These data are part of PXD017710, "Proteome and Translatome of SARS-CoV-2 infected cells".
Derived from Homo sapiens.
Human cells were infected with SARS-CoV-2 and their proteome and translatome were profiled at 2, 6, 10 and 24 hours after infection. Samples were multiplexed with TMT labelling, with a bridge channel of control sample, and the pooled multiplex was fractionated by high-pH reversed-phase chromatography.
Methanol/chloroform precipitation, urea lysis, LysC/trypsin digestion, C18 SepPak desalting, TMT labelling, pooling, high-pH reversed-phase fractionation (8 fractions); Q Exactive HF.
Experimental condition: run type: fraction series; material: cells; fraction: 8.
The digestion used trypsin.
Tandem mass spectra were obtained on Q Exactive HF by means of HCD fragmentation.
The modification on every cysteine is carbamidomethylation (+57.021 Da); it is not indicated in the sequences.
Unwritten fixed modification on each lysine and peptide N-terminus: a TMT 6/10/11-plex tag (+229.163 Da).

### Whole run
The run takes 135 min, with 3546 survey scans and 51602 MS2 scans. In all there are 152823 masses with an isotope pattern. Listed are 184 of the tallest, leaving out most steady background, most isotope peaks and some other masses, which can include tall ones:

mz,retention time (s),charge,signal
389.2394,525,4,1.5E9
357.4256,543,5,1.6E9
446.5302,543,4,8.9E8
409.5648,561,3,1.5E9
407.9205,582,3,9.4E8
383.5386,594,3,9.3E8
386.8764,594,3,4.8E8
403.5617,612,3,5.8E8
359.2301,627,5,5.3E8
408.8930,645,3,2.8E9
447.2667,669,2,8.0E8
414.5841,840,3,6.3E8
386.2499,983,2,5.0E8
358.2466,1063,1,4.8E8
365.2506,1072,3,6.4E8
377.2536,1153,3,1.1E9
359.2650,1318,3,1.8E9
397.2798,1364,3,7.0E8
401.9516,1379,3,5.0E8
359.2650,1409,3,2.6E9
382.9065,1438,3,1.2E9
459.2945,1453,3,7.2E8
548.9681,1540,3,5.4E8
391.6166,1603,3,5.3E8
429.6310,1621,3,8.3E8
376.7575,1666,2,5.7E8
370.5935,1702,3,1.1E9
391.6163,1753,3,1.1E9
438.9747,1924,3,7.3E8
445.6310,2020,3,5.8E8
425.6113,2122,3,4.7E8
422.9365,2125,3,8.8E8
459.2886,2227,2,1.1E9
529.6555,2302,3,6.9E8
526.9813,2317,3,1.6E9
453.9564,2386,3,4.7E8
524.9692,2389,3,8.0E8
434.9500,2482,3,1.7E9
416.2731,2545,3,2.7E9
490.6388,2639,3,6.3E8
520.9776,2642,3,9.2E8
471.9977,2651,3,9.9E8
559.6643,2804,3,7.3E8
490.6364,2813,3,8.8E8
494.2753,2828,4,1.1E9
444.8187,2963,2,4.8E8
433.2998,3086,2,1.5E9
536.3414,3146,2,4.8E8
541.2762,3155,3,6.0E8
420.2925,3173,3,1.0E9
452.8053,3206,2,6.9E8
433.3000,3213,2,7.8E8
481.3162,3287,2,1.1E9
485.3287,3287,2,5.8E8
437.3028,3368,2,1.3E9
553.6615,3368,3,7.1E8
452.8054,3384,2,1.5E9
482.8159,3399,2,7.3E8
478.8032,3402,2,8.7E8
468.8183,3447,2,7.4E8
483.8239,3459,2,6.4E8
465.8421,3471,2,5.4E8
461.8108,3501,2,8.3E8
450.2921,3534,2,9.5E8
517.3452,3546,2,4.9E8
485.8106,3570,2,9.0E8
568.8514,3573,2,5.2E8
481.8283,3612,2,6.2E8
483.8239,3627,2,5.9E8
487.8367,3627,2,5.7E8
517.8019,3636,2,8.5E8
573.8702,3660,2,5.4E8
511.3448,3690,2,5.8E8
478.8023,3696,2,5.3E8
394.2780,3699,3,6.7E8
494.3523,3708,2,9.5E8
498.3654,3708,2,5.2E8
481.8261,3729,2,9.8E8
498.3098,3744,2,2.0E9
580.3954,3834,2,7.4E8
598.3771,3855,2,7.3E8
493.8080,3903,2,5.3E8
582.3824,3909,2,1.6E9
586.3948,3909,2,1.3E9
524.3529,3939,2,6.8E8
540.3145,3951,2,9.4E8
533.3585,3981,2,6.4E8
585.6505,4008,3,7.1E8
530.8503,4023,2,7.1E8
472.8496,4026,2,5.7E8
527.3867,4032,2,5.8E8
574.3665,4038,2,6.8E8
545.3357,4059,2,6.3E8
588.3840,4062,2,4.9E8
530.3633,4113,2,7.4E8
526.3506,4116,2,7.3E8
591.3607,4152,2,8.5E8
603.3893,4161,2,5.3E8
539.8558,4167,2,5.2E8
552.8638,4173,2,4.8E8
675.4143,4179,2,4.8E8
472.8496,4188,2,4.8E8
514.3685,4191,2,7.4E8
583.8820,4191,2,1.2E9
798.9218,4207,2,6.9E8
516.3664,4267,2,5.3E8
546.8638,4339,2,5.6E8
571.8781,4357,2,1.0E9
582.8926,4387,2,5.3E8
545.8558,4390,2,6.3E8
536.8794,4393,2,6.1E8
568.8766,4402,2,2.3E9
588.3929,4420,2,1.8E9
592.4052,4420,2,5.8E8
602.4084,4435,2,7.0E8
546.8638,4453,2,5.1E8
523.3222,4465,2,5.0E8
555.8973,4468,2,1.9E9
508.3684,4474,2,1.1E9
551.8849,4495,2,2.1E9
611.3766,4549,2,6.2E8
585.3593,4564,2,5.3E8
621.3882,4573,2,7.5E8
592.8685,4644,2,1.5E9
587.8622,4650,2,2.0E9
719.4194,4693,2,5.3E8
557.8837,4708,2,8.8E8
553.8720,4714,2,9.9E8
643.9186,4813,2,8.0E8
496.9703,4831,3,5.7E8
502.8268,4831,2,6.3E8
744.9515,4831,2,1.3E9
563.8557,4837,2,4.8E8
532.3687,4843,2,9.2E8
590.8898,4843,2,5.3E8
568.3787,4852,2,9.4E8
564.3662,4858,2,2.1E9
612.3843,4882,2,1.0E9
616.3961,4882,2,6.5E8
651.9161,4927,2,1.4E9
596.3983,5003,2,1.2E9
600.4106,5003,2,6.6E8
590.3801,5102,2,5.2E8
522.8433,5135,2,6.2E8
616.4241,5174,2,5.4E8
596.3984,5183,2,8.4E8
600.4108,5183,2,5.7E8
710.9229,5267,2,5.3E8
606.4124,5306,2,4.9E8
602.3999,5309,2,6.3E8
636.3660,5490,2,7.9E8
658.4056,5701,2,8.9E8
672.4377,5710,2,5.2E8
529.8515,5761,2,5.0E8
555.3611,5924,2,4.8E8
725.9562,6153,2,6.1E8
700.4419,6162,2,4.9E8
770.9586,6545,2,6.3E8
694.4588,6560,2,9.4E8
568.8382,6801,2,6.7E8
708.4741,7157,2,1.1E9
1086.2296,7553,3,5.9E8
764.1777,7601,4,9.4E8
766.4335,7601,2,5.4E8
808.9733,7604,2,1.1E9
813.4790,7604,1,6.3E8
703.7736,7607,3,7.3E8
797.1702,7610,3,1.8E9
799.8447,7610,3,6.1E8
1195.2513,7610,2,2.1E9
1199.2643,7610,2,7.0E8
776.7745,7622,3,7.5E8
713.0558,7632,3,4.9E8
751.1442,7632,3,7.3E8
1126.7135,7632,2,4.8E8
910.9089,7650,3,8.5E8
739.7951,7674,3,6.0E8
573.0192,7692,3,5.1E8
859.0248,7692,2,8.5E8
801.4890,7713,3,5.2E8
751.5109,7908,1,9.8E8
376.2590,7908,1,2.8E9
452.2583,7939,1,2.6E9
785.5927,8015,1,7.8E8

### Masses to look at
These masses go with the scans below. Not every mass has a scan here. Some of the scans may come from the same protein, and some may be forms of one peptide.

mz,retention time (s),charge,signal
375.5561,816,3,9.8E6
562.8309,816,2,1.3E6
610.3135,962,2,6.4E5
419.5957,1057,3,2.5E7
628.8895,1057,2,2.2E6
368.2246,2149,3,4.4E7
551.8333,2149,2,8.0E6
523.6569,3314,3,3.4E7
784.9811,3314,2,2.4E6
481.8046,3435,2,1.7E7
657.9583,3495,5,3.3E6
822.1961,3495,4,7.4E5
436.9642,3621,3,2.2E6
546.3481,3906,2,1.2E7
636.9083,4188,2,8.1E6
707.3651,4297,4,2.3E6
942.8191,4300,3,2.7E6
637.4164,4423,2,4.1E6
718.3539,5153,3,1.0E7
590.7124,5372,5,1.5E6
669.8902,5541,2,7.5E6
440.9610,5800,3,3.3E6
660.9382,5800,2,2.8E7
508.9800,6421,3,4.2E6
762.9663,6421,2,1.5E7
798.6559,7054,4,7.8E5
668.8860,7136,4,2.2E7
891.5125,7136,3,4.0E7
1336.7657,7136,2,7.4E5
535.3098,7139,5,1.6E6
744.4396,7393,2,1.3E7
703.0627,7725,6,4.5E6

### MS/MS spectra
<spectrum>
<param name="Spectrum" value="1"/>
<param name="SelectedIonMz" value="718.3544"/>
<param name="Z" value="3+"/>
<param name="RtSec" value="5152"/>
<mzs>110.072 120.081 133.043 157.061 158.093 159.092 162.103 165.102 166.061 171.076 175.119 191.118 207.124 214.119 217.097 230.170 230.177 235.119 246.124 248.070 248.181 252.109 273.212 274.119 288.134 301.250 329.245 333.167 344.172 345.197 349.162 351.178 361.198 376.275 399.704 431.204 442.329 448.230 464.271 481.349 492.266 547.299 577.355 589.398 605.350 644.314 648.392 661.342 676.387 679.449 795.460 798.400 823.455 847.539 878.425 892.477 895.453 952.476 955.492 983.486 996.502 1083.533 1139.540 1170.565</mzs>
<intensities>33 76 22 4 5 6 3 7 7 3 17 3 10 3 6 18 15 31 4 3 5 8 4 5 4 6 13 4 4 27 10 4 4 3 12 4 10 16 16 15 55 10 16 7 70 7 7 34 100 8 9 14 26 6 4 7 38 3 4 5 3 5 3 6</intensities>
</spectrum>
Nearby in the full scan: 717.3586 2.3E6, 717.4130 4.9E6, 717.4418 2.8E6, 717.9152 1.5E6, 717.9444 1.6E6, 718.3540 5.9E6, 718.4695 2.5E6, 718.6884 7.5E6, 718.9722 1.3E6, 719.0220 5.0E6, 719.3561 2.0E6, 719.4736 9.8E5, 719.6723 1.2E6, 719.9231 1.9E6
Ranked matches: {"DFIAFCSSTPHNVSWR": "99%"}
Source protein: Caspase-4 (CASP4, P49662) (or a close relative)
Peak labels: 110.072 -> H immonium; 120.081 -> F immonium; 133.043 -> C(cam) immonium; 158.093 -> y1-NH3; 159.092 -> W immonium; 175.119 -> y1; 207.124 -> internal PH-CO; 214.119 -> internal NV; 230.170 -> whole tag; 235.119 -> internal PH; 246.124 -> internal SW-CO; 248.070 -> internal CS; 252.109 -> internal HN; 274.119 -> internal SW; 344.172 -> y2-NH3; 345.197 -> b1; 349.162 -> internal PHN; 351.178 -> internal HNV; 361.198 -> y2; 399.704 -> y6^2; 431.204 -> y3-NH3; 448.230 -> y3; 464.271 -> a2; 492.266 -> b2; 547.299 -> y4; 577.355 -> a3; 605.350 -> b3; 644.314 -> y5-NH3; 648.392 -> a4; 661.342 -> y5; 676.387 -> b4; 795.460 -> a5; 798.400 -> y6; 823.455 -> b5; 878.425 -> y7-NH3; 895.453 -> y7; 955.492 -> a6; 983.486 -> b6; 996.502 -> y8; 1083.533 -> y9; 1139.540 -> b8-H2O; 1170.565 -> y10

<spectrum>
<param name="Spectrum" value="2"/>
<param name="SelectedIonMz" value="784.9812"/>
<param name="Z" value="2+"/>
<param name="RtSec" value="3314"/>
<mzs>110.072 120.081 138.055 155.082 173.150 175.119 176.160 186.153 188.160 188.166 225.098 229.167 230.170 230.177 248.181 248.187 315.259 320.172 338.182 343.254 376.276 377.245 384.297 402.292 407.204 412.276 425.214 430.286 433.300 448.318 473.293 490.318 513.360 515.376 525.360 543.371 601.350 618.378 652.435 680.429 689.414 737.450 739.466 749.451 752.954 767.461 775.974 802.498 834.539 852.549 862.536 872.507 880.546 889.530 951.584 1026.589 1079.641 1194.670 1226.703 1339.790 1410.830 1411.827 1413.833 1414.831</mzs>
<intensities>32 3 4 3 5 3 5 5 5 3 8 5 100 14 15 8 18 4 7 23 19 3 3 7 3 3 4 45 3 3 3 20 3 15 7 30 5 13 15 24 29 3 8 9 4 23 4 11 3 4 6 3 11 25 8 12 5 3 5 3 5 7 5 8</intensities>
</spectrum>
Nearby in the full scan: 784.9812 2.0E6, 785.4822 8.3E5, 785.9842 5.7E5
Ranked matches: {"LSLHSIAQNK": "99%"}
Source protein: Guanine nucleotide exchange factor VAV2 (VAV2, P52735)
Peak labels: 110.072 -> H immonium; 225.098 -> internal HS; 230.170 -> whole tag; 315.259 -> a1; 320.172 -> internal SLH-H2O; 338.182 -> internal SLH; 343.254 -> b1; 376.276 -> y1; 402.292 -> a2; 412.276 -> b2-H2O; 425.214 -> internal SLHS; 430.286 -> b2; 473.293 -> y2-NH3; 490.318 -> y2; 515.376 -> a3; 525.360 -> b3-H2O; 543.371 -> b3; 601.350 -> y3-NH3; 618.378 -> y3; 652.435 -> a4; 680.429 -> b4; 689.414 -> y4; 739.466 -> a5; 749.451 -> b5-H2O; 767.461 -> b5; 775.974 -> precursor-H2O^2; 802.498 -> y5; 852.549 -> a6; 862.536 -> b6-H2O; 872.507 -> y6-NH3; 880.546 -> b6; 889.530 -> y6; 951.584 -> b7; 1026.589 -> y7; 1079.641 -> b8; 1226.703 -> y9

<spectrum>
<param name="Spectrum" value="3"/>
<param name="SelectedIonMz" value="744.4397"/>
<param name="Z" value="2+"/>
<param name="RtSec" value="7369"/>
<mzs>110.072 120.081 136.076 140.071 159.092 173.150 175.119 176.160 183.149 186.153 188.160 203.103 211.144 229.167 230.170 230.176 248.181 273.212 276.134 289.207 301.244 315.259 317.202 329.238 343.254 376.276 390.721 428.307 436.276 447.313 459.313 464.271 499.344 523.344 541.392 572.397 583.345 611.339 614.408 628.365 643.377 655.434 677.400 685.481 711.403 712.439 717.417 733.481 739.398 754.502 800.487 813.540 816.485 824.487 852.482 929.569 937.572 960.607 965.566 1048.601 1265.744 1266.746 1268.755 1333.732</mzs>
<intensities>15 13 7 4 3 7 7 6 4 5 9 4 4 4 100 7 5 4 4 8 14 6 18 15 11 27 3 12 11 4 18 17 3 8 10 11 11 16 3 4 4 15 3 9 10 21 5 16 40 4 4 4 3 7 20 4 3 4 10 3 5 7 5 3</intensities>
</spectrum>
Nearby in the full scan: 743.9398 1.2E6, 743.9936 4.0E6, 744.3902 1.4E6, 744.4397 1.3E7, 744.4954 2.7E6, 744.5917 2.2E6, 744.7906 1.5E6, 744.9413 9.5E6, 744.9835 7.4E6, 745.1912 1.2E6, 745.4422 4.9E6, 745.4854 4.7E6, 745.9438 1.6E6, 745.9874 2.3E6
Ranked matches: unidentified

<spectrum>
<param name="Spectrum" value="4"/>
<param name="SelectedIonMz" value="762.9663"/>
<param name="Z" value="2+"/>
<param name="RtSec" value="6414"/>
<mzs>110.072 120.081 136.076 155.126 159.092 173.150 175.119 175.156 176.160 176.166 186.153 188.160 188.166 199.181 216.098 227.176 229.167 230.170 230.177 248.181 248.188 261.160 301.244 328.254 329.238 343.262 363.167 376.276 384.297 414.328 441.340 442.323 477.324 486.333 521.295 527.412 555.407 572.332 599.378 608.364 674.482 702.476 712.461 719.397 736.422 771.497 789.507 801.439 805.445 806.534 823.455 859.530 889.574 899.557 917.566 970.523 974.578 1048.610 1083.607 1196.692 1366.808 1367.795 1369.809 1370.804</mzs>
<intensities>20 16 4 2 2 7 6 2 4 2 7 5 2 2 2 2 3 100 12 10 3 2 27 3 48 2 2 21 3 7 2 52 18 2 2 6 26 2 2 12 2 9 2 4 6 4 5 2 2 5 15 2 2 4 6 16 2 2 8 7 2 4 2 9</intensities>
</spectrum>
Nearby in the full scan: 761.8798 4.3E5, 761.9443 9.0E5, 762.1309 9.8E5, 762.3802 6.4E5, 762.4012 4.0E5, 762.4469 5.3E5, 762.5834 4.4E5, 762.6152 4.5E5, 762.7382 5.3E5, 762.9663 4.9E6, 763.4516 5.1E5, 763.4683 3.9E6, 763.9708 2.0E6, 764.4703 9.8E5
Ranked matches: {"VLIFSQMTK": "99%"}
Source protein: Chromodomain-helicase-DNA-binding protein 4 (CHD4, Q14839) (or a close relative)
Peak labels: 120.081 -> F immonium; 199.181 -> internal LI-CO; 216.098 -> internal SQ; 227.176 -> internal LI; 230.170 -> whole tag; 261.160 -> internal IF; 301.244 -> a1; 329.238 -> b1; 363.167 -> internal FSQ; 376.276 -> y1; 414.328 -> a2; 442.323 -> b2; 477.324 -> y2; 527.412 -> a3; 555.407 -> b3; 608.364 -> y3; 674.482 -> a4; 702.476 -> b4; 719.397 -> y4-NH3; 736.422 -> y4; 771.497 -> b5-H2O; 789.507 -> b5; 805.445 -> y5-H2O; 823.455 -> y5; 889.574 -> a6; 899.557 -> b6-H2O; 917.566 -> b6; 970.523 -> y6; 1048.610 -> b7; 1083.607 -> y7; 1196.692 -> y8

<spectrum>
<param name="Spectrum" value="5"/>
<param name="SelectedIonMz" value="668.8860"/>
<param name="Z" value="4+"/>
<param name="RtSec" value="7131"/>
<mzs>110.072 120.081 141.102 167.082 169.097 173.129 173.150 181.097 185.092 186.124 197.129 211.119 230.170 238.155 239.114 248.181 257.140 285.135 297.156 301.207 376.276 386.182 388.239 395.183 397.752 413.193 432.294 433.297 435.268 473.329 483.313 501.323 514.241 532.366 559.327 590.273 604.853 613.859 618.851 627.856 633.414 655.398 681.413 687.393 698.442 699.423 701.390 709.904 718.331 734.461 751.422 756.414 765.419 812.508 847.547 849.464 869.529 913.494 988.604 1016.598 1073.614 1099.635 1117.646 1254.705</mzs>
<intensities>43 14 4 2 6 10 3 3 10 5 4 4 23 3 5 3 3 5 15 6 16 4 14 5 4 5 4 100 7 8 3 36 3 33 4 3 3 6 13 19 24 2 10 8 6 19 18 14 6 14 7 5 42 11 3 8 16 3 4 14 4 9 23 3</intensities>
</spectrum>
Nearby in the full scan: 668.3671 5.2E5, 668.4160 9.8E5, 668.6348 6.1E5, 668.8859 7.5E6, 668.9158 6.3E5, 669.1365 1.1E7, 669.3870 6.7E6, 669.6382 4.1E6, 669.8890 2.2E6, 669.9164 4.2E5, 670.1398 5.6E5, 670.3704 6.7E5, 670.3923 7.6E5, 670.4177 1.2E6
Ranked matches: {"ASLPTLGFTHFQPAQLTTVGK": "99%"}
Source protein: Adenylosuccinate lyase (ADSL, P30566)
Peak labels: 110.072 -> H immonium; 120.081 -> F immonium; 141.102 -> internal PA-CO; 169.097 -> internal PA; 211.119 -> internal TH-CO; 230.170 -> whole tag; 239.114 -> internal TH; 257.140 -> internal HF-CO; 285.135 -> internal HF; 297.156 -> internal QPA; 301.207 -> b1; 376.276 -> y1; 386.182 -> internal FTH; 388.239 -> b2; 413.193 -> internal HFQ; 433.297 -> y2; 473.329 -> a3; 483.313 -> b3-H2O; 501.323 -> b3; 514.241 -> internal THFQ; 532.366 -> y3; 618.851 -> b10-H2O^2; 627.856 -> b10^2; 633.414 -> y4; 681.413 -> b5-H2O; 699.423 -> b5; 701.390 -> b11^2; 734.461 -> y5; 756.414 -> b12-H2O^2; 765.419 -> b12^2; 812.508 -> b6; 847.547 -> y6; 849.464 -> b14^2; 869.529 -> b7; 913.494 -> b15^2; 988.604 -> a8; 1016.598 -> b8; 1099.635 -> b9-H2O; 1117.646 -> b9; 1254.705 -> b10

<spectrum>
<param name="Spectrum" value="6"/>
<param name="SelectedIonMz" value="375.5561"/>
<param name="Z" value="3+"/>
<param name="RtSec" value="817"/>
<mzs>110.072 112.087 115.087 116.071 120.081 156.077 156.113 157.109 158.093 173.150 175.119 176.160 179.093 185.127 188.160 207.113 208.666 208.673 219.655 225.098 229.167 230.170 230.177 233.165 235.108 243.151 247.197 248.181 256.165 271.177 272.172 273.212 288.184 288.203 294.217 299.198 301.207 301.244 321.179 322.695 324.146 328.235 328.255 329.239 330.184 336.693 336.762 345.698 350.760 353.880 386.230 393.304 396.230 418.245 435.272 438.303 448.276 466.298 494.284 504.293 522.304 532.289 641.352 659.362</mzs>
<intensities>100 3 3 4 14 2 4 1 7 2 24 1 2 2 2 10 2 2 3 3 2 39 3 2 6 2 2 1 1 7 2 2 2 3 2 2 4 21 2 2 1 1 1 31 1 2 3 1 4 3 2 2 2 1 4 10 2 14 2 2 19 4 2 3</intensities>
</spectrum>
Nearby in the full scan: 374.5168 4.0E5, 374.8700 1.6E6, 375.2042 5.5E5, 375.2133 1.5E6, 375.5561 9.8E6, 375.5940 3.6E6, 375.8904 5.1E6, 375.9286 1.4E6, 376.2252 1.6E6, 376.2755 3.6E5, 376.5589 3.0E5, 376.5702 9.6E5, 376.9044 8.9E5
Ranked matches: {"VHHSFLR": "99%"}
Source protein: Guanine nucleotide exchange factor VAV2 (VAV2, P52735)
Peak labels: 110.072 -> H immonium; 112.087 -> R-NH3 immonium; 120.081 -> F immonium; 157.109 -> y1-H2O; 158.093 -> y1-NH3; 175.119 -> y1; 207.113 -> internal SF-CO; 225.098 -> internal HS; 230.170 -> whole tag; 235.108 -> internal SF; 271.177 -> y2-NH3; 288.203 -> y2; 301.244 -> a1; 321.179 -> y5-H2O^2; 329.239 -> b1; 330.184 -> y5^2; 336.693 -> b4-H2O^2; 345.698 -> b4^2; 418.245 -> y3-NH3; 435.272 -> y3; 438.303 -> a2; 466.298 -> b2; 504.293 -> y4-H2O; 522.304 -> y4; 641.352 -> y5-H2O; 659.362 -> y5

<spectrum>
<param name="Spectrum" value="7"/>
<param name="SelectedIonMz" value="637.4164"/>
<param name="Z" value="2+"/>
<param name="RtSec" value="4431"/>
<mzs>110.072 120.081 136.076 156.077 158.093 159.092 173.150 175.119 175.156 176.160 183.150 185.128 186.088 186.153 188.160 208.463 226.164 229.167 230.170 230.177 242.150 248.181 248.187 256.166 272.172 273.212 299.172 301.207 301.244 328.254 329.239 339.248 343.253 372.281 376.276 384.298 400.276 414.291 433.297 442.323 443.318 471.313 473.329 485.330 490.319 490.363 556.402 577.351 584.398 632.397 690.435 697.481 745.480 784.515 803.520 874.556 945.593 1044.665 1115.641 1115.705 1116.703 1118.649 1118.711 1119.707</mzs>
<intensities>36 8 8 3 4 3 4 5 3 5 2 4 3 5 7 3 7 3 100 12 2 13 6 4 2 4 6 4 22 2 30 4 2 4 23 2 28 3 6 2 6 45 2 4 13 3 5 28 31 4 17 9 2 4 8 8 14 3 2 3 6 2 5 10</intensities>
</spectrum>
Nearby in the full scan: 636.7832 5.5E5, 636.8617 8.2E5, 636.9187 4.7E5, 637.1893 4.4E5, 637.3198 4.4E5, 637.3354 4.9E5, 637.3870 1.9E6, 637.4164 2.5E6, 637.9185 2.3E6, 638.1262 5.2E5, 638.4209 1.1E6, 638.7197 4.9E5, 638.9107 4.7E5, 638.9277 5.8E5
Ranked matches: {"VAALISGGK": "99%"}
Source protein: Diphthine--ammonia ligase (DPH6, Q7L8W6)
Peak labels: 185.128 -> internal AL; 230.170 -> whole tag; 256.166 -> internal AAL; 301.244 -> a1; 329.239 -> b1; 372.281 -> a2; 376.276 -> y1; 400.276 -> b2; 433.297 -> y2; 443.318 -> a3; 471.313 -> b3; 490.319 -> y3; 556.402 -> a4; 577.351 -> y4; 584.398 -> b4; 690.435 -> y5; 697.481 -> b5; 784.515 -> b6; 803.520 -> y6; 874.556 -> y7; 945.593 -> y8

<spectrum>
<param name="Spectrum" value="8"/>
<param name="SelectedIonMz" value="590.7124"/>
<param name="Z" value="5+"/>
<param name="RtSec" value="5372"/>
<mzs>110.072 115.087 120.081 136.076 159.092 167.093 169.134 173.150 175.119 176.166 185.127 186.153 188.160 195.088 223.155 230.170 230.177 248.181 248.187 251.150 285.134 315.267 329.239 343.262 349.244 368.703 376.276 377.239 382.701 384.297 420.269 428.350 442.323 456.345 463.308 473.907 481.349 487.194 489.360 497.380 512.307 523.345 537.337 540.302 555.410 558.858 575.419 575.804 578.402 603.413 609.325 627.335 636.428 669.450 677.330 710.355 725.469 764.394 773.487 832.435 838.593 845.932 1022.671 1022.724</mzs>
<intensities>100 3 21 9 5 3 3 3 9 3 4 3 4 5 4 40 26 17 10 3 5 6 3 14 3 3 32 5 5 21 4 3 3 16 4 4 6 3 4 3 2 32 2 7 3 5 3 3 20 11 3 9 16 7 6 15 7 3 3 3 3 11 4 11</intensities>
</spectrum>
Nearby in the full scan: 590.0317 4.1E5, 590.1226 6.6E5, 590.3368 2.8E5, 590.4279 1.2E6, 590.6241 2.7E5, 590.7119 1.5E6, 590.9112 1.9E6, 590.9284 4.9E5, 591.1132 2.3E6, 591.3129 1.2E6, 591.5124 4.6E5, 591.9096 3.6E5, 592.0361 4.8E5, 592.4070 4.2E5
Ranked matches: {"FYSHMVRPGDLTGHSDFHLFK": "99%"}
Source protein: Eukaryotic translation initiation factor 4E type 2 (EIF4E2, O60573)
Peak labels: 110.072 -> H immonium; 120.081 -> F immonium; 136.076 -> Y immonium; 167.093 -> internal GH-CO; 195.088 -> internal GH; 223.155 -> internal HL-CO; 230.170 -> whole tag; 251.150 -> internal HL; 285.134 -> internal FH; 349.244 -> a1; 376.276 -> y1; 377.239 -> b1; 382.701 -> b4^2; 473.907 -> b10^3; 487.194 -> internal HSDF; 512.307 -> a2; 523.345 -> y2; 540.302 -> b2; 575.804 -> b7^2; 609.325 -> b3-H2O; 627.335 -> b3; 636.428 -> y3; 677.330 -> b16^3; 710.355 -> b10^2; 764.394 -> b4; 773.487 -> y4; 845.932 -> b13^2

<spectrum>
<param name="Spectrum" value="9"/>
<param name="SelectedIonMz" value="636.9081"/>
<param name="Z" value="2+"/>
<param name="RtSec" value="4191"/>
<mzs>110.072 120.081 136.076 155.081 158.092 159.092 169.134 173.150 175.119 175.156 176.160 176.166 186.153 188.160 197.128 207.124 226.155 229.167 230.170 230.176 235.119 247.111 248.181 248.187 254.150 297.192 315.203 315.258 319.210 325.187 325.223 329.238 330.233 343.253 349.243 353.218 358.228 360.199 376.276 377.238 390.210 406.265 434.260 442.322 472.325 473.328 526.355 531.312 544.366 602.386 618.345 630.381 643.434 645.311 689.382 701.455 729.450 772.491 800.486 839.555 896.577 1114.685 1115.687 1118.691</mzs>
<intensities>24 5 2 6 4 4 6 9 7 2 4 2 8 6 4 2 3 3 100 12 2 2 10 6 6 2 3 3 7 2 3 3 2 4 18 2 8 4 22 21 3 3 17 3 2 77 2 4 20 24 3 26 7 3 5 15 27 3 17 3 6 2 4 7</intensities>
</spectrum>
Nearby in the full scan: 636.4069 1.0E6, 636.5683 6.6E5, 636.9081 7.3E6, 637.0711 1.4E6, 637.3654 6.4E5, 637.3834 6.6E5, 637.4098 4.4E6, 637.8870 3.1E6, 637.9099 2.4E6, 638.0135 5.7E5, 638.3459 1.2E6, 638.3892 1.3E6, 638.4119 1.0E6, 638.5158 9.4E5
Ranked matches: {"FGPVVAPK": "99%"}
Source protein: Zyxin (ZYX, Q15942)
Peak labels: 120.081 -> F immonium; 155.081 -> internal GP; 169.134 -> internal PV-CO; 197.128 -> internal PV; 230.170 -> whole tag; 254.150 -> internal GPV; 349.243 -> a1; 353.218 -> internal GPVV; 376.276 -> y1; 377.238 -> b1; 406.265 -> a2; 434.260 -> b2; 473.328 -> y2; 526.355 -> y3-H2O; 531.312 -> b3; 544.366 -> y3; 602.386 -> a4; 630.381 -> b4; 643.434 -> y4; 701.455 -> a5; 729.450 -> b5; 772.491 -> a6; 800.486 -> b6; 839.555 -> y6; 896.577 -> y7

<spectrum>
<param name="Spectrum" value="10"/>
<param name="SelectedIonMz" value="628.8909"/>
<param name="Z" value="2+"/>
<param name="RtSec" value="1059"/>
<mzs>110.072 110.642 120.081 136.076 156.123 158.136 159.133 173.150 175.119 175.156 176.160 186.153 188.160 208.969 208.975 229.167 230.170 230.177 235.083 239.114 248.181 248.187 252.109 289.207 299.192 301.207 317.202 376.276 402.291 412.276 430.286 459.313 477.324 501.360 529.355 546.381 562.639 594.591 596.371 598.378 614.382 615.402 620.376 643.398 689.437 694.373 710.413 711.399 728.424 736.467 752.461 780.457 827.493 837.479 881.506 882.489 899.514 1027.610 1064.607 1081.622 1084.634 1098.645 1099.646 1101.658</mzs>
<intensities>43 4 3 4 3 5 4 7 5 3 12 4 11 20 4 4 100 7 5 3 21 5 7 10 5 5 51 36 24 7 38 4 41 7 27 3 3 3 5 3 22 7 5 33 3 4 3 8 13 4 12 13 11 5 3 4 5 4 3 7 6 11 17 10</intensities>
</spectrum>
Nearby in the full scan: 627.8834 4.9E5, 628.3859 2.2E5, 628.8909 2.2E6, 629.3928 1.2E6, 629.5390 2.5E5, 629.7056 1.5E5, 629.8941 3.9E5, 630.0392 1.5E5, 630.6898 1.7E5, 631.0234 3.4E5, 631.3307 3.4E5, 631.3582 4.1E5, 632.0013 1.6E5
Ranked matches: {"SIVNHTK": "99%"}
Source protein: Guanine nucleotide exchange factor VAV2 (VAV2, P52735)
Peak labels: 110.072 -> H immonium; 230.170 -> whole tag; 239.114 -> internal HT; 252.109 -> internal NH; 289.207 -> a1; 317.202 -> b1; 376.276 -> y1; 402.291 -> a2; 412.276 -> b2-H2O; 430.286 -> b2; 459.313 -> y2-H2O; 477.324 -> y2; 501.360 -> a3; 529.355 -> b3; 596.371 -> y3-H2O; 614.382 -> y3; 615.402 -> a4; 620.376 -> precursor-NH3^2; 643.398 -> b4; 710.413 -> y4-H2O; 711.399 -> y4-NH3; 728.424 -> y4; 752.461 -> a5; 780.457 -> b5; 827.493 -> y5; 881.506 -> b6

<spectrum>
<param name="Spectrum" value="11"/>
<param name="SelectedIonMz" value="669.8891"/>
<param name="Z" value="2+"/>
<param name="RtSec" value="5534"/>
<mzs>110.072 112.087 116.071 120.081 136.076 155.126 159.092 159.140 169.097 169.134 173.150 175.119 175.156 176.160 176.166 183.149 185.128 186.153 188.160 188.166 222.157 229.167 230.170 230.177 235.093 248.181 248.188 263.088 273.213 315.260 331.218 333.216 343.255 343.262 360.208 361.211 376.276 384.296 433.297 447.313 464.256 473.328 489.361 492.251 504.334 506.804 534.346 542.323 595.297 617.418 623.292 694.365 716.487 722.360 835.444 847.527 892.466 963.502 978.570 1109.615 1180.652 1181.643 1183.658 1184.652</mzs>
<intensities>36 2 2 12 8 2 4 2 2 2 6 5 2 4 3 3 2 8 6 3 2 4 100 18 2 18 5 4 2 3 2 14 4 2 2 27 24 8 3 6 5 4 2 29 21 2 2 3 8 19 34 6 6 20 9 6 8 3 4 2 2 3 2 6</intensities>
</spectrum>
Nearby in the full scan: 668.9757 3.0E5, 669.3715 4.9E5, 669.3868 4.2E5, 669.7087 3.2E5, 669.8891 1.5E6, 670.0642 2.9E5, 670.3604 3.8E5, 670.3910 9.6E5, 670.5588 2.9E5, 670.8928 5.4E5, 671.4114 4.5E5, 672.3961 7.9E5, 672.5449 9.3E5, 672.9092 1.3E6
Ranked matches: {"MMMVLGAK": "99%"}
Source protein: Chromodomain-helicase-DNA-binding protein 4 (CHD4, Q14839)
Peak labels: 230.170 -> whole tag; 235.093 -> internal MM-CO; 263.088 -> internal MM; 333.216 -> a1; 361.211 -> b1; 376.276 -> y1; 447.313 -> y2; 464.256 -> a2; 492.251 -> b2; 504.334 -> y3; 595.297 -> a3; 617.418 -> y4; 623.292 -> b3; 694.365 -> a4; 716.487 -> y5; 722.360 -> b4; 835.444 -> b5; 847.527 -> y6; 892.466 -> b6; 963.502 -> b7; 978.570 -> y7

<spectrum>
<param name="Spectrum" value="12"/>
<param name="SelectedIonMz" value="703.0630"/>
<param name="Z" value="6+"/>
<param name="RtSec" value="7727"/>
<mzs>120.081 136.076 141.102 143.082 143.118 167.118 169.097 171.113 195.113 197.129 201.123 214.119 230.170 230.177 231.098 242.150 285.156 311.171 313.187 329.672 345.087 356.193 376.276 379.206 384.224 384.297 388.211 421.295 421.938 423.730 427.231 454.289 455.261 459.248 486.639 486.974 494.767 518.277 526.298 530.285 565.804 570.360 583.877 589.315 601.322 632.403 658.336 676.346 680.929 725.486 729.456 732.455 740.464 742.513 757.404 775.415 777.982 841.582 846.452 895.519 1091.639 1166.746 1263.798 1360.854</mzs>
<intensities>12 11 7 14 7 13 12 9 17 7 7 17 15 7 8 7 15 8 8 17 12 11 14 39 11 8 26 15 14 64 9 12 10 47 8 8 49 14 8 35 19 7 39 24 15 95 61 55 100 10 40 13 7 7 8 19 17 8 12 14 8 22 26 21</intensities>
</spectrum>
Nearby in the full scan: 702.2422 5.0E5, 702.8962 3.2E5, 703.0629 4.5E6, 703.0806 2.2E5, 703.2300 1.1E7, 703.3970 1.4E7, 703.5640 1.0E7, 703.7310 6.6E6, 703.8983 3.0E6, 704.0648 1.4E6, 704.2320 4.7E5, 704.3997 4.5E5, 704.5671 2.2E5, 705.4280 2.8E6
Ranked matches: {"GSSGASVAAAAAAAVAVVESMVTATEVAPPPPPVEVPIRK": "90%"}
Source protein: Chromodomain-helicase-DNA-binding protein 4 (CHD4, Q14839)
Peak labels: 141.102 -> internal AP-CO; 143.082 -> internal AA; 143.118 -> internal VA-CO; 167.118 -> internal PP-CO; 169.097 -> internal AP; 171.113 -> internal VA; 195.113 -> internal PP; 197.129 -> internal PV; 201.123 -> internal VT; 214.119 -> internal AAA; 230.170 -> whole tag; 231.098 -> internal TE; 242.150 -> internal VAA; 285.156 -> internal AAAA; 313.187 -> internal VAAA; 376.276 -> y1; 421.295 -> y5^2; 421.938 -> y9^3; 454.289 -> y10^3; 486.639 -> y11^3; 486.974 -> y11^3 iso1; 518.277 -> b4; 583.877 -> y8^2; 589.315 -> b5; 632.403 -> y9^2; 658.336 -> b6-H2O; 676.346 -> b6; 680.929 -> y10^2; 725.486 -> y4-NH3; 729.456 -> y11^2; 742.513 -> y4; 757.404 -> b7-H2O; 775.415 -> b7; 777.982 -> y12^2; 841.582 -> y5; 846.452 -> b8; 1166.746 -> y8; 1263.798 -> y9; 1360.854 -> y10

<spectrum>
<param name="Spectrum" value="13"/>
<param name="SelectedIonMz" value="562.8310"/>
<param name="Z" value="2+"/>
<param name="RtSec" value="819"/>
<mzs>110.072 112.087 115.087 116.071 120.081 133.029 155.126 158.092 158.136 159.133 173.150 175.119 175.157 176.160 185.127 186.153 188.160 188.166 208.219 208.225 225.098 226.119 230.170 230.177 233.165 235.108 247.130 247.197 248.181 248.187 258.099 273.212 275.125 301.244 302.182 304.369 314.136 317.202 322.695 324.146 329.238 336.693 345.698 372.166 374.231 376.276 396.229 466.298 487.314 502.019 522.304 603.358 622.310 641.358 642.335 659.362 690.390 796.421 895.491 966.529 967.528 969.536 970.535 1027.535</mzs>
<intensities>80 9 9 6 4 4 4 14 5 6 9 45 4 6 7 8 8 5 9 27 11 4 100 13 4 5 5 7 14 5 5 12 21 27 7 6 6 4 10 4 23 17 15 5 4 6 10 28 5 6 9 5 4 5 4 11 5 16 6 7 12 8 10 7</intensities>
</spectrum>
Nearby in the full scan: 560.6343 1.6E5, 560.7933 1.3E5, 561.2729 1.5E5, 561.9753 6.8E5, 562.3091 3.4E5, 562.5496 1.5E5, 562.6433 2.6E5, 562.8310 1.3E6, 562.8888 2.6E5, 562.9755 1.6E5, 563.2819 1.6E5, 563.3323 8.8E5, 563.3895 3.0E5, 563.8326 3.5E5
The same neutral mass as scan 6, at another charge and at about the same time. Shared peaks include scan 6's b1, b2, b4^2, y1, y4 and y5.
Ranked matches: {"VHHSFLR": "98%"}
Source protein: Guanine nucleotide exchange factor VAV2 (VAV2, P52735)
Peak labels: 110.072 -> H immonium; 112.087 -> R-NH3 immonium; 120.081 -> F immonium; 158.092 -> y1-NH3; 175.119 -> y1; 230.170 -> whole tag; 301.244 -> a1; 329.238 -> b1; 336.693 -> b4-H2O^2; 345.698 -> b4^2; 372.166 -> internal HSF; 466.298 -> b2; 522.304 -> y4; 603.358 -> b3; 641.358 -> y5-H2O; 642.335 -> y5-NH3; 659.362 -> y5; 690.390 -> b4; 796.421 -> y6

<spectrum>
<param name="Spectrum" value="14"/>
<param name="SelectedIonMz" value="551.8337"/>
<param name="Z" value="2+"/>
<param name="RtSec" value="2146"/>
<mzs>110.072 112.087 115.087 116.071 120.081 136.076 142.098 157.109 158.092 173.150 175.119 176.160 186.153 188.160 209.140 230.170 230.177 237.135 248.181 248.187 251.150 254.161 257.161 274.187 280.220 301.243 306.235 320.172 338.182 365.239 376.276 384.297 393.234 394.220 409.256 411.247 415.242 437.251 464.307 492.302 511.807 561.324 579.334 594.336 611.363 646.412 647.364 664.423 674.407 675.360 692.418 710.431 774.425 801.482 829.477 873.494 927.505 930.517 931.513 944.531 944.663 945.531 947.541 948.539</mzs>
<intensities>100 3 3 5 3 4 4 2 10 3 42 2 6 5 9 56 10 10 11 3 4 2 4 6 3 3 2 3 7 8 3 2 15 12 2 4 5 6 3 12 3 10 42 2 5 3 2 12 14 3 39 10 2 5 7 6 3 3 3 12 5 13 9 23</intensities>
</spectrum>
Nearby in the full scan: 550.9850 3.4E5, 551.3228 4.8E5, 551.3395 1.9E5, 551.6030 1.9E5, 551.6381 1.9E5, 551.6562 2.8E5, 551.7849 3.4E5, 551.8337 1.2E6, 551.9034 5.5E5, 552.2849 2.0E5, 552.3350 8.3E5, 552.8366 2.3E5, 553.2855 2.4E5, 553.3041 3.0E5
Ranked matches: {"YVSLHVR": "99%"}
Source protein: N-alpha-acetyltransferase 10 (NAA10, P41227) (or a close relative)
Peak labels: 110.072 -> H immonium; 112.087 -> R-NH3 immonium; 136.076 -> Y immonium; 157.109 -> y1-H2O; 158.092 -> y1-NH3; 175.119 -> y1; 209.140 -> internal HV-CO; 230.170 -> whole tag; 237.135 -> internal HV; 251.150 -> internal LH; 257.161 -> y2-NH3; 274.187 -> y2; 320.172 -> internal SLH-H2O; 338.182 -> internal SLH; 365.239 -> a1; 393.234 -> b1; 394.220 -> y3-NH3; 411.247 -> y3; 415.242 -> b5^2; 437.251 -> internal VSLH; 464.307 -> a2; 492.302 -> b2; 561.324 -> b3-H2O; 579.334 -> b3; 594.336 -> y5-NH3; 611.363 -> y5; 664.423 -> a4; 674.407 -> b4-H2O; 692.418 -> b4; 710.431 -> y6; 801.482 -> a5; 829.477 -> b5

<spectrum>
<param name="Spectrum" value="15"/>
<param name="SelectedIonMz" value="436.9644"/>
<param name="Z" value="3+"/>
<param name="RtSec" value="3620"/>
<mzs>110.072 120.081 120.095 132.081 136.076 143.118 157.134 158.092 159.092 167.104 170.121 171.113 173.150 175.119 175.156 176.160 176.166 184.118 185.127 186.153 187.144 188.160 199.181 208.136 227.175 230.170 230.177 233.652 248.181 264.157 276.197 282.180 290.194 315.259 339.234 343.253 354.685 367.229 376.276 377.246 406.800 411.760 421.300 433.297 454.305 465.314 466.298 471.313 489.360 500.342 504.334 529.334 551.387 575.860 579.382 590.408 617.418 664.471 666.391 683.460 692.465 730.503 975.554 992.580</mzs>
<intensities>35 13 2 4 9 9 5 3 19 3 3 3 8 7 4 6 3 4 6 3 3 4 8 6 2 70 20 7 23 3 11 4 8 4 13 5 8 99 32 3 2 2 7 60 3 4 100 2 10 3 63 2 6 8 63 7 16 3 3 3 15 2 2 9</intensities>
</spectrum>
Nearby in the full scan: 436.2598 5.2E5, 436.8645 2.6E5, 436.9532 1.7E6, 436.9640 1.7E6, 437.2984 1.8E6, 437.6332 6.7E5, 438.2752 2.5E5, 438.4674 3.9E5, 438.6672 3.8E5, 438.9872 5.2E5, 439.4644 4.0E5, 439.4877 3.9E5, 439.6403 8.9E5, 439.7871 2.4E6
Ranked matches: {"HVLLLAGK": "99%"}
Source protein: Methionine aminopeptidase 1D, mitochondrial (METAP1D, Q6UB28)
Peak labels: 110.072 -> H immonium; 157.134 -> internal LA-CO; 184.118 -> b1^2; 185.127 -> internal LA; 199.181 -> internal LL-CO; 227.175 -> internal LL; 230.170 -> whole tag; 233.652 -> b2^2; 290.194 -> b3^2; 339.234 -> a1; 367.229 -> b1; 376.276 -> y1; 433.297 -> y2; 466.298 -> b2; 504.334 -> y3; 551.387 -> a3; 579.382 -> b3; 617.418 -> y4; 664.471 -> a4; 692.465 -> b4; 730.503 -> y5

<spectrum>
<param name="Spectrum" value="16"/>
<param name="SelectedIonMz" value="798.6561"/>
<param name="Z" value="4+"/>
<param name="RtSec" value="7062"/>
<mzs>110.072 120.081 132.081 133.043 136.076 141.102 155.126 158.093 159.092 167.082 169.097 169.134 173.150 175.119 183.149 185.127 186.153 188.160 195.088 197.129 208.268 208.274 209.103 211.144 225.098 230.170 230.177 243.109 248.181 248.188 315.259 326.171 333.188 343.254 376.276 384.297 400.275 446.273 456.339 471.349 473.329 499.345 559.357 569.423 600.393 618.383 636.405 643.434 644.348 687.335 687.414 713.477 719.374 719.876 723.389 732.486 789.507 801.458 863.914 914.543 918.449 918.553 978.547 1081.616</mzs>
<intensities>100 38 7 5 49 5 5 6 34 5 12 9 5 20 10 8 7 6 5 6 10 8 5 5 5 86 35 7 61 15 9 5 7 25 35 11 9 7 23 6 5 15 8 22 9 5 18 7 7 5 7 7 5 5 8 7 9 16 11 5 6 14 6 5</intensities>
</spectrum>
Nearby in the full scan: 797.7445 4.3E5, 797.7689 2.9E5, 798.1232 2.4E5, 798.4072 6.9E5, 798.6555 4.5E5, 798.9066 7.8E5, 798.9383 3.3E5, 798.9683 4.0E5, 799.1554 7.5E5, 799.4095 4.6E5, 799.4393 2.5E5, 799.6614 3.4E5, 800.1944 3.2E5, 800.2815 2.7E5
Ranked matches: {"LLIYGEYCSHMEHAQNTLNQLLASR picked at isotope +1": "98%"}
Source protein: Guanine nucleotide exchange factor VAV2 (VAV2, P52735)
Peak labels: 110.072 -> H immonium; 133.043 -> C(cam) immonium; 136.076 -> Y immonium; 158.093 -> y1-NH3; 175.119 -> y1; 230.170 -> whole tag; 315.259 -> a1; 333.188 -> y3; 343.254 -> b1; 446.273 -> y4; 456.339 -> b2; 559.357 -> y5; 569.423 -> b3; 687.414 -> y6; 732.486 -> b4; 789.507 -> b5; 801.458 -> y7; 914.543 -> y8; 918.553 -> b6; 1081.616 -> b7

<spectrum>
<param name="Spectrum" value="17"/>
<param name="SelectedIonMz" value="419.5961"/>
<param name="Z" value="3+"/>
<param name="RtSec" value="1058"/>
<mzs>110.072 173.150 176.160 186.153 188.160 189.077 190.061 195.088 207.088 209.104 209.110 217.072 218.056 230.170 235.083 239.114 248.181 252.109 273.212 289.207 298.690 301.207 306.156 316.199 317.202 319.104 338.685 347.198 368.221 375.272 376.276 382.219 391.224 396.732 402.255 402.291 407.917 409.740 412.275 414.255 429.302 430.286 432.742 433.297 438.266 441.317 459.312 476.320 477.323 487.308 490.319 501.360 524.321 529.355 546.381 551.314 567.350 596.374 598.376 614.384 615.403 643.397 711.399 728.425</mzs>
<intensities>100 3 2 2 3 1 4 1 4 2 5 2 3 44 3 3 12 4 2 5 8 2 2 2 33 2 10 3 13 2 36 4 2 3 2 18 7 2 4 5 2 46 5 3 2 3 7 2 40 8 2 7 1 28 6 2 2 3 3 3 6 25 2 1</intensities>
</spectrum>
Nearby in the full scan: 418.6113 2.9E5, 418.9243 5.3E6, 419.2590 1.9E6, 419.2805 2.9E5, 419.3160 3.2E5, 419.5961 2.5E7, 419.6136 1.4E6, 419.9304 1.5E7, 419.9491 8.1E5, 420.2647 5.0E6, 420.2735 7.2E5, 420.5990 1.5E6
The same neutral mass as scan 10, in a different charge state and at about the same time. Shared peaks include scan 10's b1, b2, b3, b4, y1, y2, y3 and y4.
Ranked matches: {"SIVNHTK": "99%"}
Source protein: Guanine nucleotide exchange factor VAV2 (VAV2, P52735)
Peak labels: 110.072 -> H immonium; 230.170 -> whole tag; 239.114 -> internal HT; 252.109 -> internal NH; 289.207 -> a1; 298.690 -> y3-H2O^2; 317.202 -> b1; 376.276 -> y1; 382.219 -> b5-NH3^2; 402.291 -> a2; 412.275 -> b2-H2O; 414.255 -> y5^2; 430.286 -> b2; 432.742 -> b6-NH3^2; 459.312 -> y2-H2O; 477.323 -> y2; 501.360 -> a3; 529.355 -> b3; 596.374 -> y3-H2O; 614.384 -> y3; 615.403 -> a4; 643.397 -> b4; 711.399 -> y4-NH3; 728.425 -> y4

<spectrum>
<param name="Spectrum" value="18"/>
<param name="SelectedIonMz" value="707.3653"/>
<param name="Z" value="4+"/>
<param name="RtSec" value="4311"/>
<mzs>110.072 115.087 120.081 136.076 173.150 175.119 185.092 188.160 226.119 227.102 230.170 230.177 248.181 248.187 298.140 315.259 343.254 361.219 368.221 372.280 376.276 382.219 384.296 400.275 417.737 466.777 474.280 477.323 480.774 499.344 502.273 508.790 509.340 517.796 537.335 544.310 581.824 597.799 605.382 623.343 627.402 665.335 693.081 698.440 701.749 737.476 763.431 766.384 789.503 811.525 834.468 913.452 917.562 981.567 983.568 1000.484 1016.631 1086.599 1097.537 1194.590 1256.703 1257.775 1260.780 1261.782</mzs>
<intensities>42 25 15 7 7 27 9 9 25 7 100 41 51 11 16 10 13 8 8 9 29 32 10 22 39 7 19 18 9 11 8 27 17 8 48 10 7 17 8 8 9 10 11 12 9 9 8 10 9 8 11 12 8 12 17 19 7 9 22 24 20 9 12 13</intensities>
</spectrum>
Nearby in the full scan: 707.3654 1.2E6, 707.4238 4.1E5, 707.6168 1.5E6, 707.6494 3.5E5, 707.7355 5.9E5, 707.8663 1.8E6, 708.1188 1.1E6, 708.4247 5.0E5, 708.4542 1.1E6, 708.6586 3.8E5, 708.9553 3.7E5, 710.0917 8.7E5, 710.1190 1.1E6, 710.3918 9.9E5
Ranked matches: {"LGHPEALSAGTGSPQPPSFTYAQQR": "99%"}
Source protein: Zyxin (ZYX, Q15942)
Peak labels: 110.072 -> H immonium; 120.081 -> F immonium; 136.076 -> Y immonium; 175.119 -> y1; 185.092 -> internal SP; 226.119 -> internal PQ; 227.102 -> internal PE; 230.170 -> whole tag; 298.140 -> internal PEA; 315.259 -> a1; 343.254 -> b1; 372.280 -> a2; 382.219 -> b5^2; 400.275 -> b2; 417.737 -> b6^2; 474.280 -> b7^2; 502.273 -> y4; 508.790 -> b8-H2O^2; 509.340 -> a3; 517.796 -> b8^2; 537.335 -> b3; 544.310 -> b9-H2O^2; 581.824 -> b10^2; 597.799 -> y10^2; 623.343 -> b11-H2O^2; 665.335 -> y5; 763.431 -> b5; 766.384 -> y6; 834.468 -> b6; 913.452 -> y7; 1000.484 -> y8; 1097.537 -> y9; 1194.590 -> y10

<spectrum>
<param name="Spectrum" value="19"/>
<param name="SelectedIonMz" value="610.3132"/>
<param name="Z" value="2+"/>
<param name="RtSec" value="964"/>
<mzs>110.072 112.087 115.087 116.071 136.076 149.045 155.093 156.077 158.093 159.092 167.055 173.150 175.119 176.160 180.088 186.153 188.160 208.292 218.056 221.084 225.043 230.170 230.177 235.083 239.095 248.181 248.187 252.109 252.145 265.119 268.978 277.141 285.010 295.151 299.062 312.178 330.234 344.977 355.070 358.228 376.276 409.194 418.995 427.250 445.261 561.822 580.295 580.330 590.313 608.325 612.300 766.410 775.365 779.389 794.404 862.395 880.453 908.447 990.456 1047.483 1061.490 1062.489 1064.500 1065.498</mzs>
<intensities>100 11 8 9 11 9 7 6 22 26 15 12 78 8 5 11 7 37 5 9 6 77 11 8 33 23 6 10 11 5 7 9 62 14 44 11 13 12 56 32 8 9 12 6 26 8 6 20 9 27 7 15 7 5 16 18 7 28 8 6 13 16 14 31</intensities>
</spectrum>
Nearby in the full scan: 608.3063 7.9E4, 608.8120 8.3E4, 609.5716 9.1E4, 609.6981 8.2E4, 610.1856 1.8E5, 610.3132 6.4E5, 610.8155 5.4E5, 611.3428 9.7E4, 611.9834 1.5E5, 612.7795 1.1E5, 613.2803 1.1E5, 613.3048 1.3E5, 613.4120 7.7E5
Ranked matches: {"QSYWNHR": "99%"}
Source protein: Chromodomain-helicase-DNA-binding protein 4 (CHD4, Q14839)
Peak labels: 110.072 -> H immonium; 112.087 -> R-NH3 immonium; 136.076 -> Y immonium; 158.093 -> y1-NH3; 159.092 -> W immonium; 175.119 -> y1; 230.170 -> whole tag; 252.109 -> internal NH; 295.151 -> y2-NH3; 312.178 -> y2; 330.234 -> a1; 358.228 -> b1; 409.194 -> y3-NH3; 427.250 -> b2-H2O; 445.261 -> b2; 580.330 -> a3; 590.313 -> b3-H2O; 608.325 -> b3; 612.300 -> y4; 766.410 -> a4; 775.365 -> y5; 794.404 -> b4; 862.395 -> y6; 880.453 -> a5; 908.447 -> b5

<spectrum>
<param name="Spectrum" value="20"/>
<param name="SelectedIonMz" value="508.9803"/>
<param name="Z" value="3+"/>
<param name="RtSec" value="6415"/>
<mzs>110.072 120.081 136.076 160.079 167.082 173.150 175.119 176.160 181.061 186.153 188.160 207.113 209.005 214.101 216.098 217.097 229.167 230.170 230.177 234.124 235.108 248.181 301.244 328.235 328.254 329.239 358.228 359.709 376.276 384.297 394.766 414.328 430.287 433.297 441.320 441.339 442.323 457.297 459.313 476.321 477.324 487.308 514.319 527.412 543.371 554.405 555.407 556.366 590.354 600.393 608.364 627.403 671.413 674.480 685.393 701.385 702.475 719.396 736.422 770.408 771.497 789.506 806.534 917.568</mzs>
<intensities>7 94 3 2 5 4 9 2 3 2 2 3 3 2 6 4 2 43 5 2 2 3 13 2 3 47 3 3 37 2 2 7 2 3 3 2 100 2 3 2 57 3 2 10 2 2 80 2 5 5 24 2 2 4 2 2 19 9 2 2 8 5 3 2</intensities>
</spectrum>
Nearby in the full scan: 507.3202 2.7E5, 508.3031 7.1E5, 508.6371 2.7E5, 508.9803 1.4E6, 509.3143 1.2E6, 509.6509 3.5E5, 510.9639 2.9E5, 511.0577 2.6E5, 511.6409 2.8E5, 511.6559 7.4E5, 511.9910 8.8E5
Same neutral mass as scan 4, at another charge and at about the same time. Recurring here: that scan's b3, b4, b5, b6, y1, y2, y3 and y4.
Ranked matches: {"VLIFSQMTK": "99%"}
Source protein: Chromodomain-helicase-DNA-binding protein 4 (CHD4, Q14839) (or a close relative)
Peak labels: 120.081 -> F immonium; 207.113 -> internal FS-CO; 216.098 -> internal SQ; 217.097 -> internal FS-H2O; 230.170 -> whole tag; 235.108 -> internal FS; 301.244 -> a1; 329.239 -> b1; 359.709 -> y4-H2O^2; 376.276 -> y1; 414.328 -> a2; 442.323 -> b2; 459.313 -> y2-H2O; 477.324 -> y2; 527.412 -> a3; 555.407 -> b3; 590.354 -> y3-H2O; 608.364 -> y3; 674.480 -> a4; 702.475 -> b4; 719.396 -> y4-NH3; 736.422 -> y4; 771.497 -> b5-H2O; 789.506 -> b5; 917.568 -> b6

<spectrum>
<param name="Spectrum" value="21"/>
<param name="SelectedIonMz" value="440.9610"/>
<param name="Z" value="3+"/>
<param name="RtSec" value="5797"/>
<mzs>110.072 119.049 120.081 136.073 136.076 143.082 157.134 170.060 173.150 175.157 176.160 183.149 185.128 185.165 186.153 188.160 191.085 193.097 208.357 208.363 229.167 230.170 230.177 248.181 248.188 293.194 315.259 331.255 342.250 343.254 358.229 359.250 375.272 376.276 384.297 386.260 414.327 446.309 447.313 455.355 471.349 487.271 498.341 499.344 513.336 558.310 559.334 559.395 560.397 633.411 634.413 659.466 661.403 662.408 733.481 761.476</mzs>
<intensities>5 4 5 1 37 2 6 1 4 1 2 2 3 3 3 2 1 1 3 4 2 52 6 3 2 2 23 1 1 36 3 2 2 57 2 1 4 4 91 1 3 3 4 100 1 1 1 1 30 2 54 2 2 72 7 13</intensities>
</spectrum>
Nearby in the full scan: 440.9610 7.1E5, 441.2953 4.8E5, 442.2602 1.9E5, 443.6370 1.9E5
Ranked matches: {"IVGYVLAK": "99%"}
Source protein: N-alpha-acetyltransferase 10 (NAA10, P41227) (or a close relative)
Peak labels: 136.076 -> Y immonium; 157.134 -> internal LA-CO; 185.128 -> internal LA; 230.170 -> whole tag; 315.259 -> a1; 343.254 -> b1; 359.250 -> y1-NH3; 376.276 -> y1; 414.327 -> a2; 447.313 -> y2; 471.349 -> a3; 499.344 -> b3; 560.397 -> y3; 634.413 -> a4; 659.466 -> y4; 662.408 -> b4; 733.481 -> a5; 761.476 -> b5

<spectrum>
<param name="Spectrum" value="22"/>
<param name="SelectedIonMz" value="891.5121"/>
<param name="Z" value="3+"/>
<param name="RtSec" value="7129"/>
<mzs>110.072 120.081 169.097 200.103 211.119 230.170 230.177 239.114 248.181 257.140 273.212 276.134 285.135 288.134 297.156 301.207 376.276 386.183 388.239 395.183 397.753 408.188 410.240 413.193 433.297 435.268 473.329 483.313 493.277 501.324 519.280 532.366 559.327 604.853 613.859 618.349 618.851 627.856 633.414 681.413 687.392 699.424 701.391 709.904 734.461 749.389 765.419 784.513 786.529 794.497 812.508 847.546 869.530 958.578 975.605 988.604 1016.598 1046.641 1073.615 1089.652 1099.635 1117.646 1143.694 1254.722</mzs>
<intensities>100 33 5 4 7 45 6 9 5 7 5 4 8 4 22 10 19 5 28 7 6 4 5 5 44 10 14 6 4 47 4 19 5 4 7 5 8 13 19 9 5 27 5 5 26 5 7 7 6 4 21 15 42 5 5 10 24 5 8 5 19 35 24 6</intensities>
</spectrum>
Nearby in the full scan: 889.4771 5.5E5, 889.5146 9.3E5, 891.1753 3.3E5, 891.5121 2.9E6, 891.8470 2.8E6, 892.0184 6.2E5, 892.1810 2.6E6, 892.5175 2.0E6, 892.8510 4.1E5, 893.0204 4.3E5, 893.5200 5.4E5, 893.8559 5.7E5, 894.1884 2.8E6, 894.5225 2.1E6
The same neutral mass as scan 5, in a different charge state and at about the same time. The peaks in common include that scan's b11^2, b12^2, y1, y2, y3, y4, y5 and y6.
Ranked matches: {"ASLPTLGFTHFQPAQLTTVGK": "99%"}
Source protein: Adenylosuccinate lyase (ADSL, P30566)
Peak labels: 110.072 -> H immonium; 120.081 -> F immonium; 169.097 -> internal PA; 200.103 -> internal AQ; 211.119 -> internal TH-CO; 230.170 -> whole tag; 239.114 -> internal TH; 257.140 -> internal HF-CO; 273.212 -> a1; 276.134 -> internal FQ; 285.135 -> internal HF; 297.156 -> internal QPA; 301.207 -> b1; 376.276 -> y1; 386.183 -> internal FTH; 388.239 -> b2; 410.240 -> internal PAQL; 413.193 -> internal HFQ; 433.297 -> y2; 473.329 -> a3; 483.313 -> b3-H2O; 501.324 -> b3; 532.366 -> y3; 618.851 -> b10-H2O^2; 627.856 -> b10^2; 633.414 -> y4; 681.413 -> b5-H2O; 699.424 -> b5; 701.391 -> b11^2; 734.461 -> y5; 765.419 -> b12^2; 784.513 -> a6; 794.497 -> b6-H2O; 812.508 -> b6; 847.546 -> y6; 869.530 -> b7; 958.578 -> y7-NH3; 975.605 -> y7; 988.604 -> a8; 1016.598 -> b8; 1046.641 -> y8; 1089.652 -> a9; 1099.635 -> b9-H2O; 1117.646 -> b9; 1143.694 -> y9

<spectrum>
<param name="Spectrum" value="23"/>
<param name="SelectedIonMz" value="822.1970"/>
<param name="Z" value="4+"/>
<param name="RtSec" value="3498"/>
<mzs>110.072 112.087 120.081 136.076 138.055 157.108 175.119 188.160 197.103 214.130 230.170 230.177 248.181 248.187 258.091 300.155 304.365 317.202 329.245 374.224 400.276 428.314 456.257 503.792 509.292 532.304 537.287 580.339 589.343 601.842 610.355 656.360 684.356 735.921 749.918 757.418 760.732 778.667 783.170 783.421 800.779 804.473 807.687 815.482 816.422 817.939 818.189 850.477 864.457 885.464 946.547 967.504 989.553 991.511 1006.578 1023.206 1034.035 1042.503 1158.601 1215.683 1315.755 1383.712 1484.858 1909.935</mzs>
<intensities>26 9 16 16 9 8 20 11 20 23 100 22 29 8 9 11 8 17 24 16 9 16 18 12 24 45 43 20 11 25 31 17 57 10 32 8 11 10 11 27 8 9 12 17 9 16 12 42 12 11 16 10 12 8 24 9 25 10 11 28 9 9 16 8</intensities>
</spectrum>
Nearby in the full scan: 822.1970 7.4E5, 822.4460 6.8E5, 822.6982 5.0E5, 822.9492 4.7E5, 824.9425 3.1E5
Ranked matches: {"SGYFPSSSVKPCPVDGRPPISRPPSR": "90%"}
Source protein: Guanine nucleotide exchange factor VAV2 (VAV2, P52735)
Peak labels: 112.087 -> R-NH3 immonium; 120.081 -> F immonium; 136.076 -> Y immonium; 157.108 -> y1-H2O; 175.119 -> y1; 230.170 -> whole tag; 317.202 -> b1; 374.224 -> b2; 456.257 -> y4; 503.792 -> y9^2; 509.292 -> a3; 537.287 -> b3; 601.842 -> y11-NH3^2; 610.355 -> y11^2; 656.360 -> a4; 684.356 -> b4; 749.918 -> b10^2; 757.418 -> y14-NH3^2; 760.732 -> b17^3; 815.482 -> internal PSSSVK; 817.939 -> precursor-NH3^4; 818.189 -> precursor-NH3^4 iso1; 885.464 -> y16-H2O^2; 989.553 -> y9-NH3; 1006.578 -> y9; 1034.035 -> b15^2; 1042.503 -> b8

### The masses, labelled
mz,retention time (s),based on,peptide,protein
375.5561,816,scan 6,VHHSFLR,VAV2
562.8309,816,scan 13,VHHSFLR,VAV2
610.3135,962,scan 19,QSYWNHR,CHD4
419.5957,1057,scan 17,SIVNHTK,VAV2
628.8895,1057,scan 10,SIVNHTK,VAV2
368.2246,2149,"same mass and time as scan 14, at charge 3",YVSLHVR,NAA10 (or a close relative)
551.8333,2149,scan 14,YVSLHVR,NAA10 (or a close relative)
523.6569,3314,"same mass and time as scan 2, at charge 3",LSLHSIAQNK,VAV2
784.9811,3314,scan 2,LSLHSIAQNK,VAV2
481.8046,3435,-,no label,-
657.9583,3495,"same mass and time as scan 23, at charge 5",SGYFPSSSVKPCPVDGRPPISRPPSR,VAV2
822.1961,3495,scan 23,SGYFPSSSVKPCPVDGRPPISRPPSR,VAV2
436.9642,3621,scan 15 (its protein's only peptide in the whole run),HVLLLAGK,METAP1D (rests on one peptide)
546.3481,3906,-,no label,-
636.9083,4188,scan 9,FGPVVAPK,ZYX
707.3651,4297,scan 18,LGHPEALSAGTGSPQPPSFTYAQQR,ZYX
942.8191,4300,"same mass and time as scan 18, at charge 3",LGHPEALSAGTGSPQPPSFTYAQQR,ZYX
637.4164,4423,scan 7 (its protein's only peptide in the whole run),VAALISGGK,DPH6 (rests on one peptide)
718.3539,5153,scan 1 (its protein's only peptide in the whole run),DFIAFCSSTPHNVSWR,CASP4 (or a close relative) (rests on one peptide)
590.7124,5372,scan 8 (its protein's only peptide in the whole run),FYSHMVRPGDLTGHSDFHLFK,EIF4E2 (rests on one peptide)
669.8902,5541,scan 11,MMMVLGAK,CHD4
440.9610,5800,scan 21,IVGYVLAK,NAA10 (or a close relative)
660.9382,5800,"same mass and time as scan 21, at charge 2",IVGYVLAK,NAA10 (or a close relative)
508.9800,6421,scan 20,VLIFSQMTK,CHD4 (or a close relative)
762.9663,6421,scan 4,VLIFSQMTK,CHD4 (or a close relative)
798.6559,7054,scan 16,LLIYGEYCSHMEHAQNTLNQLLASR picked at isotope +1,VAV2
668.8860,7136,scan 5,ASLPTLGFTHFQPAQLTTVGK,ADSL
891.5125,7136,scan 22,ASLPTLGFTHFQPAQLTTVGK,ADSL
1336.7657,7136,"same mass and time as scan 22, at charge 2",ASLPTLGFTHFQPAQLTTVGK,ADSL
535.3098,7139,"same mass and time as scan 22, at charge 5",ASLPTLGFTHFQPAQLTTVGK,ADSL
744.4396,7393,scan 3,no label,-
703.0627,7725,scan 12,GSSGASVAAAAAAAVAVVESMVTATEVAPPPPPVEVPIRK,CHD4

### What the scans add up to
- Scans 2, 6, 10, 13, 16, 17 and 23: 5 peptides of Guanine nucleotide exchange factor VAV2 (VAV2, P52735). These scans cover residues 115-124, 250-256, 280-304, 416-422 and 639-664 of its 878 residues.
- Scans 4, 11, 12, 19 and 20: 4 peptides of Chromodomain-helicase-DNA-binding protein 4 (CHD4, Q14839). These scans cover residues 201-208, 220-259, 669-675 and 1069-1077 of its 1912 residues. 1 of the peptides could also come from a close relative.
- Scans 9 and 18: 2 peptides of Zyxin (ZYX, Q15942). These scans cover residues 26-33 and 296-320 of its 572 residues.
- Scans 14 and 21: 2 peptides of N-alpha-acetyltransferase 10 (NAA10, P41227). These scans cover residues 52-59 and 106-112 of its 235 residues. Each could also come from a close relative.